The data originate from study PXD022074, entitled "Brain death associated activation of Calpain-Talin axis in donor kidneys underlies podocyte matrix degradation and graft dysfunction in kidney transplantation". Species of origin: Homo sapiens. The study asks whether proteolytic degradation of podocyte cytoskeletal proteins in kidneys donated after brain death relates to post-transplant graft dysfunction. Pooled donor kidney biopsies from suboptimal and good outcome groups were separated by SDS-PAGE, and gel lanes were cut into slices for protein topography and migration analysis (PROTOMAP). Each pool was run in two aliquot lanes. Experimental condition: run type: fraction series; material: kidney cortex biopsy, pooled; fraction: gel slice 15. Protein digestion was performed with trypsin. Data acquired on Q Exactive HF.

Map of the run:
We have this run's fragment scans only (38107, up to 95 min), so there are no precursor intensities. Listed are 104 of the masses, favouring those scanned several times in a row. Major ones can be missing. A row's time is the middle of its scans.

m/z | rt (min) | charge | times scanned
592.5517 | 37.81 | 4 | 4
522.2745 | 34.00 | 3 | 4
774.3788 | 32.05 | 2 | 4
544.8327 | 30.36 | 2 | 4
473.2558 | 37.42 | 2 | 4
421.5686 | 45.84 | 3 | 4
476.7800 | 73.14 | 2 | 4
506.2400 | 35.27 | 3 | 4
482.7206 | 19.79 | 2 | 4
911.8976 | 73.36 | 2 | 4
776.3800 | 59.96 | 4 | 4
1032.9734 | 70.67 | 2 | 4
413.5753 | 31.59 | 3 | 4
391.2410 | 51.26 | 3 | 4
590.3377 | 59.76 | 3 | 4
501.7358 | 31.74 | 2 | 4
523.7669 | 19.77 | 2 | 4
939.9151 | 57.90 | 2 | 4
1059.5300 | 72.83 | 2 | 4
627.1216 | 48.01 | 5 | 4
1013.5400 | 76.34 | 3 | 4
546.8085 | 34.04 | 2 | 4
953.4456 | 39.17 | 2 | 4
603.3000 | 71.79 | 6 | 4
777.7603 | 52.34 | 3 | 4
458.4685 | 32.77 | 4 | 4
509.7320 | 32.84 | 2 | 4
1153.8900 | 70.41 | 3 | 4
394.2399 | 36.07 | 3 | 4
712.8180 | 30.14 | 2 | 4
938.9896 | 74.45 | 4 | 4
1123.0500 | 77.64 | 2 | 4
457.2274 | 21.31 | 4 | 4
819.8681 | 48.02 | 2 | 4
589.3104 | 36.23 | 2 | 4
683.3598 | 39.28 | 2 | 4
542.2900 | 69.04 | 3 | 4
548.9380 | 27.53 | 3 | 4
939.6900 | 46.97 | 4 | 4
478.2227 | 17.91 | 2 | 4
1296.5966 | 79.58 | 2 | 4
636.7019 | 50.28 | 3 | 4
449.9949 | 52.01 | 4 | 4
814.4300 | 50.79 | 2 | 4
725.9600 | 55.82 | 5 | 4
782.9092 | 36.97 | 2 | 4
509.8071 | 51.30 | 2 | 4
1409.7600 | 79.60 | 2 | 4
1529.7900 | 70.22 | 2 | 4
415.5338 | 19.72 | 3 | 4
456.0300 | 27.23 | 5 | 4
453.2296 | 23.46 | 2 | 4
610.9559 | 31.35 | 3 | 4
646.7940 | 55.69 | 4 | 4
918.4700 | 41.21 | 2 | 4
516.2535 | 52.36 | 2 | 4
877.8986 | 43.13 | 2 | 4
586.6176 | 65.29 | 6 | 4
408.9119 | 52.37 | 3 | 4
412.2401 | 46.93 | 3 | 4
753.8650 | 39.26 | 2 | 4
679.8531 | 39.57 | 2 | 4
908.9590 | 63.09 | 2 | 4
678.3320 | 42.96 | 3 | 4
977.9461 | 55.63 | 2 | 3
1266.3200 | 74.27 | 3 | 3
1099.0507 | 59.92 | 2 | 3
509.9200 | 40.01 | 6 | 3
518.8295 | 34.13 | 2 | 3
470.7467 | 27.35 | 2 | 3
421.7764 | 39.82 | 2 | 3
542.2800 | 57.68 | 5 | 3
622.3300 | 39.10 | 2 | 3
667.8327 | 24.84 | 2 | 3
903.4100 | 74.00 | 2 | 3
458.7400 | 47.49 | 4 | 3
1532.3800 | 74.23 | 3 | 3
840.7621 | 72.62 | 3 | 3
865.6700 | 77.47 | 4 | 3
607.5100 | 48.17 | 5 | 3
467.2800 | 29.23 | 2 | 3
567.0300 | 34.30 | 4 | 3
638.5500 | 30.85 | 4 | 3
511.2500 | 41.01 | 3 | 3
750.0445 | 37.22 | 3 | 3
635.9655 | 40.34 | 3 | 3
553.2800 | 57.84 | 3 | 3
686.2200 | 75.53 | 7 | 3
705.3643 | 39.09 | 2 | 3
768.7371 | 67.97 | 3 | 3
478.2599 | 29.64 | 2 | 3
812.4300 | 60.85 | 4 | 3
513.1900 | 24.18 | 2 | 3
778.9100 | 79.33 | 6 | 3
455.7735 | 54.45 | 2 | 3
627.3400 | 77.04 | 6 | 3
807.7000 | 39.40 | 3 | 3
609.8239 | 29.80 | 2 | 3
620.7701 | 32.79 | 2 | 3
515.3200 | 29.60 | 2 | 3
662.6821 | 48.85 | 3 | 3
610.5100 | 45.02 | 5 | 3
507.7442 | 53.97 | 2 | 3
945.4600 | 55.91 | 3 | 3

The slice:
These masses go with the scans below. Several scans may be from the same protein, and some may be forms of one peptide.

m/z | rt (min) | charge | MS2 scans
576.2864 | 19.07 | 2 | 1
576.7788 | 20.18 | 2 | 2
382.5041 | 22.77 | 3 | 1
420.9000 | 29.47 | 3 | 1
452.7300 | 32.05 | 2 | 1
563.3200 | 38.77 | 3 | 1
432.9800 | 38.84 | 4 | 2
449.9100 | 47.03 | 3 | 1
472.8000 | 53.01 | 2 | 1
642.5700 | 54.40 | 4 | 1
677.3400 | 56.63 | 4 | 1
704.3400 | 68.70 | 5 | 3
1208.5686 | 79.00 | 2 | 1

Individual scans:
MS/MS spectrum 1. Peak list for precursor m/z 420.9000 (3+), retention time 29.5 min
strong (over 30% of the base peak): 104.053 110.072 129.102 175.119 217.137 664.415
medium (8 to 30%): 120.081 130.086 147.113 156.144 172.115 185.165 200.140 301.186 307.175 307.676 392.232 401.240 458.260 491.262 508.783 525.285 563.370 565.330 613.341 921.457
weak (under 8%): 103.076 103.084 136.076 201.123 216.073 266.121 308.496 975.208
Match: MLTNHTFIKR
Assignment confidence: 0.99
Protein: Dual specificity mitogen-activated protein kinase kinase 2 (MAP2K2, P36507)
Fragment assignments: 217.137 is a2; 175.119 is y1; 110.072 is Imm-H; 104.053 is Imm-M; 664.415 is y5; 392.232 is y6-H2O++; 200.140 is y3-NH3++; 401.240 is y6++; 565.330 is y9++; 120.081 is Imm-F; 563.370 is y4; 458.260 is y7++; 508.783 is y8++

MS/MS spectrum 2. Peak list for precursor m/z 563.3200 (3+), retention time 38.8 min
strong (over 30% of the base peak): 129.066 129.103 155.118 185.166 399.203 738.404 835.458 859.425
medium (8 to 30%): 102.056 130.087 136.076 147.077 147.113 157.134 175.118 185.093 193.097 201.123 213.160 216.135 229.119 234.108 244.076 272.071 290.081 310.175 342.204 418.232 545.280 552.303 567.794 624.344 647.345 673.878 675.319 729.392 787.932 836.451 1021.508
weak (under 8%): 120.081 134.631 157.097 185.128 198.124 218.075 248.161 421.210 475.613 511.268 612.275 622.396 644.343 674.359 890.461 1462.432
Match: IVEVLLMKDRETNK
Assignment confidence: 0.99
Protein: RNA-binding motif protein, X chromosome (RBMX, P38159) (or a close relative)
Fragment assignments: 129.103 is y1-H2O; 738.404 is y12++; 185.166 is a2; 130.087 is y1-NH3; 1021.508 is y8; 624.344 is y10++; 147.113 is y1; 213.160 is b2; 787.932 is y13++; 342.204 is b3; 673.878 is y11++; 647.345 is y5; 729.392 is y12-H2O++; 567.794 is y9++; 102.056 is Imm-E; 890.461 is y7; 511.268 is y8++

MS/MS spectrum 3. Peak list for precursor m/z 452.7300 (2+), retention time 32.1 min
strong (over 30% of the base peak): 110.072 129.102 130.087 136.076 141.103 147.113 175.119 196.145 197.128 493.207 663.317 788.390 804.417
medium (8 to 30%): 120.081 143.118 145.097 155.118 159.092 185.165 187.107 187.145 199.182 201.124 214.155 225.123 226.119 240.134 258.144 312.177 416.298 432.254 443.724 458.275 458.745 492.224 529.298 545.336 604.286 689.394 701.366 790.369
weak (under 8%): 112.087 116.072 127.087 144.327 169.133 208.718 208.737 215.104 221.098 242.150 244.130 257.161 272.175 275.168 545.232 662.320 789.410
Match: no confident match

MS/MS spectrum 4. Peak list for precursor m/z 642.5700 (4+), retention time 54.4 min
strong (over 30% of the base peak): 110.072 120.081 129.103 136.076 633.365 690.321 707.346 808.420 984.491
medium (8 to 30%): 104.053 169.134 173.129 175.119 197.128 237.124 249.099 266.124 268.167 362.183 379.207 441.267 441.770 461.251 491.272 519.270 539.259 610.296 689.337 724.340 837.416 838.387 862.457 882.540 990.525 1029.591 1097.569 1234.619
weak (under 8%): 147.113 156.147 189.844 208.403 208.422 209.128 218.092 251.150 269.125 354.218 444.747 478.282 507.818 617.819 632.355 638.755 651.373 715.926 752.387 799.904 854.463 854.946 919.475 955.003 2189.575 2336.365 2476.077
Match: QHIVNDMNPGNLHLFINAYNSR
Assignment confidence: 0.99
Protein: Protein NDRG1 (NDRG1, Q92597)
Fragment assignments: 808.420 is y14++; 984.491 is y8; 120.081 is Imm-F; 136.076 is Imm-Y; 110.072 is Imm-H; 690.321 is b6-NH3; 707.346 is b6; 104.053 is Imm-M; 249.099 is b2-NH3; 1097.569 is y9; 724.340 is y6; 175.119 is y1; 689.337 is b6-H2O; 837.416 is y7; 362.183 is b3-NH3; 1234.619 is y10; 838.387 is b7; 379.207 is b3; 610.296 is y5; 539.259 is y4; 519.270 is internal-PGNLH; 461.251 is b4-NH3; 266.124 is b2; 632.355 is internal-PGNLHL; 799.904 is y14-NH3++; 617.819 is y10++; 269.125 is internal-NPG; 478.282 is b4; 251.150 is internal-HI

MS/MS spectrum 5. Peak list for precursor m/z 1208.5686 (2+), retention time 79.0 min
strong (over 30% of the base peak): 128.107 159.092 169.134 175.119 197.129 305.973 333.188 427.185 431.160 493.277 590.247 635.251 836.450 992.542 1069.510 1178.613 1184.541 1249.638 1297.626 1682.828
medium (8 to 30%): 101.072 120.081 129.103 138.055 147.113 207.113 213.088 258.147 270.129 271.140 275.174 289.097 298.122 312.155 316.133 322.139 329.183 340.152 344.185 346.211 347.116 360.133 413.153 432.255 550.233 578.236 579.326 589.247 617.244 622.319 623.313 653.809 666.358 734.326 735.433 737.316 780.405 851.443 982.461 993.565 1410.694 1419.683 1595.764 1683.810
Match: [+42.0106]-LC[+57.0215]DFGVSGQLIDSMANSFVGTR
Assignment confidence: 0.90
Protein: Dual specificity mitogen-activated protein kinase kinase 2 (MAP2K2, P36507) (or a close relative)
Fragment assignments: 1184.541 is y11; 635.251 is b5; 175.119 is y1; 431.160 is b3; 333.188 is y3; 1682.828 is y16; 1069.510 is y10; 1297.626 is y12; 128.107 is a1; 1410.694 is y13; 1595.764 is y15; 617.244 is b5-H2O; 298.122 is b2-H2O; 734.326 is b6; 258.147 is internal-VGT; 851.443 is y8; 316.133 is b2; 579.326 is y5; 780.405 is y7; 120.081 is Imm-F; 432.255 is y4; 982.461 is y9; 666.358 is y6; 101.072 is Imm-Q; 550.233 is a4; 413.153 is b3-H2O; 578.236 is b4

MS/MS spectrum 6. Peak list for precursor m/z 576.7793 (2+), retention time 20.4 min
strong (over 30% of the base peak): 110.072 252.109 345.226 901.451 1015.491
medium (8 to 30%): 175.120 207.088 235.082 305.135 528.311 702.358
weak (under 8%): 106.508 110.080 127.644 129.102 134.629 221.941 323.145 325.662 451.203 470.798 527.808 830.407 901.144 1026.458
Match: HNAQGQGN[+0.9840]GLR
Assignment confidence: 0.99
Protein: Protein phosphatase 1A (PPM1A, P35813)
Fragment assignments: 110.072 is Imm-H; 345.226 is y3; 252.109 is b2; 1015.491 is y10; 901.451 is y9; 175.120 is y1; 305.135 is b3-H2O; 702.358 is y7; 235.082 is b2-NH3; 830.407 is y8; 323.145 is b3; 451.203 is b4

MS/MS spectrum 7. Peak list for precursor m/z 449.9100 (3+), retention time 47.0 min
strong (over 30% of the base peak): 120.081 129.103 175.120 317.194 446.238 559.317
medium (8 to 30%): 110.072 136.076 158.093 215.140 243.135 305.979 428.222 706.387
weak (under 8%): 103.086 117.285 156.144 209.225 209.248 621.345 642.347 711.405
Match: EAKELAFLEAAR
Assignment confidence: 0.90
Protein: Ethanolamine-phosphate cytidylyltransferase (PCYT2, Q99447)
Fragment assignments: 120.081 is Imm-F; 446.238 is y4; 559.317 is y5; 317.194 is y3; 175.120 is y1; 428.222 is y4-H2O; 215.140 is internal-EL-CO; 706.387 is y6; 158.093 is y1-NH3; 243.135 is internal-EL; 642.347 is b6

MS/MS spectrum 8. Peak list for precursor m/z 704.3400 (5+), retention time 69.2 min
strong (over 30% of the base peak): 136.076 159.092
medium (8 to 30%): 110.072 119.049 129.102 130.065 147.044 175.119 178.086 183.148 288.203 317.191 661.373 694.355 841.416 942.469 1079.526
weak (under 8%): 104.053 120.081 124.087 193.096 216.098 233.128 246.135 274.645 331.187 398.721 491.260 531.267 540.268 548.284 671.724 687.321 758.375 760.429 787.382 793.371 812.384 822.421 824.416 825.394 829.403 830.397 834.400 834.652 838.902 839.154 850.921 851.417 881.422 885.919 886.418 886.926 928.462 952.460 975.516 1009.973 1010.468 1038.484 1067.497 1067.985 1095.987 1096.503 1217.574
Match: no peptide assigned

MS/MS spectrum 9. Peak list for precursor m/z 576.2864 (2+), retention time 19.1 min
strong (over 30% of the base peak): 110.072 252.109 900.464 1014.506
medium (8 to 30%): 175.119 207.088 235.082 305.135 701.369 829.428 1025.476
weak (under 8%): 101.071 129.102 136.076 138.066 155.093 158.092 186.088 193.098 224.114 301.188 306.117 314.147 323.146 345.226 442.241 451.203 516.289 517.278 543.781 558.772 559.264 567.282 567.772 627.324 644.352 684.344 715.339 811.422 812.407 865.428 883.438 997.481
Compared with scan 6, this peptide measures about 0.99 Da lighter. Recurring here: that scan's b2, b3, b4, y1 and y3. Moved by the same mass: scan 6's y7 to 701.369, y8 to 829.428, y9 to 900.464, y10 to 1014.506.
Match: HNAQGQGNGLR
Assignment confidence: 0.99
Protein: Protein phosphatase 1A (PPM1A, P35813)
Fragment assignments: 110.072 is Imm-H; 1014.506 is y10; 900.464 is y9; 252.109 is b2; 701.369 is y7; 175.119 is y1; 235.082 is b2-NH3; 829.428 is y8; 305.135 is b3-H2O; 323.146 is b3; 567.772 is parent-NH3++; 997.481 is y10-NH3; 516.289 is y5; 158.092 is y1-NH3; 812.407 is y8-NH3; 306.117 is b3-NH3; 224.114 is a2; 644.352 is y6; 883.438 is y9-NH3; 345.226 is y3; 684.344 is y7-NH3; 101.071 is Imm-Q; 567.282 is parent-H2O++; 451.203 is b4; 442.241 is y4-NH3; 627.324 is y6-NH3; 186.088 is internal-NA; 314.147 is internal-NAQ

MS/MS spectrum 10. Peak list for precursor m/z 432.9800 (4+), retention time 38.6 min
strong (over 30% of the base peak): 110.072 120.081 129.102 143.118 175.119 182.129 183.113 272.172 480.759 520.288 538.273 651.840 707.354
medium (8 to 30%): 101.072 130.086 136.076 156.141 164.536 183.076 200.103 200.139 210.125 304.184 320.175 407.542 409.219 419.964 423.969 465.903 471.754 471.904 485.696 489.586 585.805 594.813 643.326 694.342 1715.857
Match: QVAQNLDRFHTFPR
Assignment confidence: 0.98
Protein: Delta-1-pyrroline-5-carboxylate dehydrogenase, mitochondrial (ALDH4A1, P30038)
Fragment assignments: 651.840 is y10++; 110.072 is Imm-H; 538.273 is y8++; 120.081 is Imm-F; 272.172 is y2; 175.119 is y1; 480.759 is y7++; 707.354 is y11-NH3++; 520.288 is y4; 643.326 is y10-NH3++; 409.219 is b4-H2O; 594.813 is y9++; 210.125 is y3++; 471.754 is y7-H2O++; 200.139 is a2; 585.805 is y9-H2O++; 320.175 is y5-H2O++; 200.103 is internal-AQ; 101.072 is a1

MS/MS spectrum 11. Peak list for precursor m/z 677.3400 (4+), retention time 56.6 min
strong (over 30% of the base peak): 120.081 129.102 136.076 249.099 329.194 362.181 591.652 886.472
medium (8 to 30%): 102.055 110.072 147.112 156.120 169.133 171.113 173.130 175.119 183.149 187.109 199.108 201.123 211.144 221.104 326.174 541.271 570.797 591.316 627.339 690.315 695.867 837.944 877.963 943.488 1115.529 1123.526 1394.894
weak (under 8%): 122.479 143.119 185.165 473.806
Match: [-17.0265]-QHIVNDMNPGNLHLFINAYNSRR
Assignment confidence: 0.99
Protein: Protein NDRG1 (NDRG1, Q92597)
Fragment assignments: 249.099 is b2; 886.472 is y15++; 120.081 is Imm-F; 362.181 is b3; 136.076 is Imm-Y; 591.652 is y15+++ iso1; 943.488 is y16++; 591.316 is y15+++; 110.072 is Imm-H; 627.339 is y10++; 175.119 is y1; 695.867 is y11++; 221.104 is a2; 877.963 is y15-NH3++; 837.944 is y14++; 570.797 is y9++; 690.315 is b6

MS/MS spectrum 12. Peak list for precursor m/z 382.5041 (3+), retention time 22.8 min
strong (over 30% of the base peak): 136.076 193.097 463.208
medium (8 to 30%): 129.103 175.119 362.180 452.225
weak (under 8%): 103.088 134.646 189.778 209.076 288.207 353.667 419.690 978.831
Match: GYSDRDGYGR
Assignment confidence: 0.99
Protein: RNA-binding motif protein, X chromosome (RBMX, P38159)
Fragment assignments: 136.076 is Imm-Y; 463.208 is y8++; 193.097 is a2; 362.180 is y6++; 452.225 is y4; 175.119 is y1; 353.667 is y6-NH3++; 419.690 is y7++

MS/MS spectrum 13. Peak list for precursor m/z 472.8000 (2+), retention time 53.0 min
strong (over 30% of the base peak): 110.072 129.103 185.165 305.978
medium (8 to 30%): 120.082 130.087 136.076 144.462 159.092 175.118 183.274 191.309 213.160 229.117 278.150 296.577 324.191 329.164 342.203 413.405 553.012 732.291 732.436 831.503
Compared with scan 2, the neutral mass is about 743.35 Da lighter. Recurring here: scan 2's b2 and b3. Shifted by that mass: that scan's y8 to 278.150 (y2 here).
Match: IVEVLLMK
Assignment confidence: 0.90
Protein: RNA-binding motif protein, X chromosome (RBMX, P38159) (or a close relative)
Fragment assignments: 185.165 is a2; 129.103 is y1-H2O; 342.203 is b3; 278.150 is y2; 831.503 is y7; 213.160 is b2; 324.191 is b3-H2O; 732.436 is y6; 130.087 is y1-NH3

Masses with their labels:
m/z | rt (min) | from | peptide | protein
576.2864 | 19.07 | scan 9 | HNAQGQGNGLR | PPM1A
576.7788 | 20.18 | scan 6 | HNAQGQGN[+0.9840]GLR | PPM1A
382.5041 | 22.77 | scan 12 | GYSDRDGYGR | RBMX
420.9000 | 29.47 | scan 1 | MLTNHTFIKR | MAP2K2
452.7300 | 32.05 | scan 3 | unknown | -
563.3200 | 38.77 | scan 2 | IVEVLLMKDRETNK | RBMX (or a close relative)
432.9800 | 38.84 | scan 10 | QVAQNLDRFHTFPR | ALDH4A1
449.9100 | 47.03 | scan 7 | EAKELAFLEAAR | PCYT2
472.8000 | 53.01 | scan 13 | IVEVLLMK | RBMX (or a close relative)
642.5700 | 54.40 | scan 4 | QHIVNDMNPGNLHLFINAYNSR | NDRG1
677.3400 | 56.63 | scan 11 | [-17.0265]-QHIVNDMNPGNLHLFINAYNSRR | NDRG1
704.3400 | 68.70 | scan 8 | unknown | -
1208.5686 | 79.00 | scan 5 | [+42.0106]-LC[+57.0215]DFGVSGQLIDSMANSFVGTR | MAP2K2 (or a close relative)

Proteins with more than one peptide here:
- Scans 1 and 5: 2 peptides of Dual specificity mitogen-activated protein kinase kinase 2 (MAP2K2, P36507). These scans cover residues 210-231 and 362-371 of its 400 residues. 1 of the peptides could also come from a close relative.
- Scans 2, 12 and 13: 3 peptides of RNA-binding motif protein, X chromosome (RBMX, P38159). These scans cover residues 34-47 and 259-268 of its 391 residues. 2 of the peptides could also come from a close relative.
- Scans 4 and 11: 2 peptides of Protein NDRG1 (NDRG1, Q92597). These scans cover residues 213-235 of its 394 residues.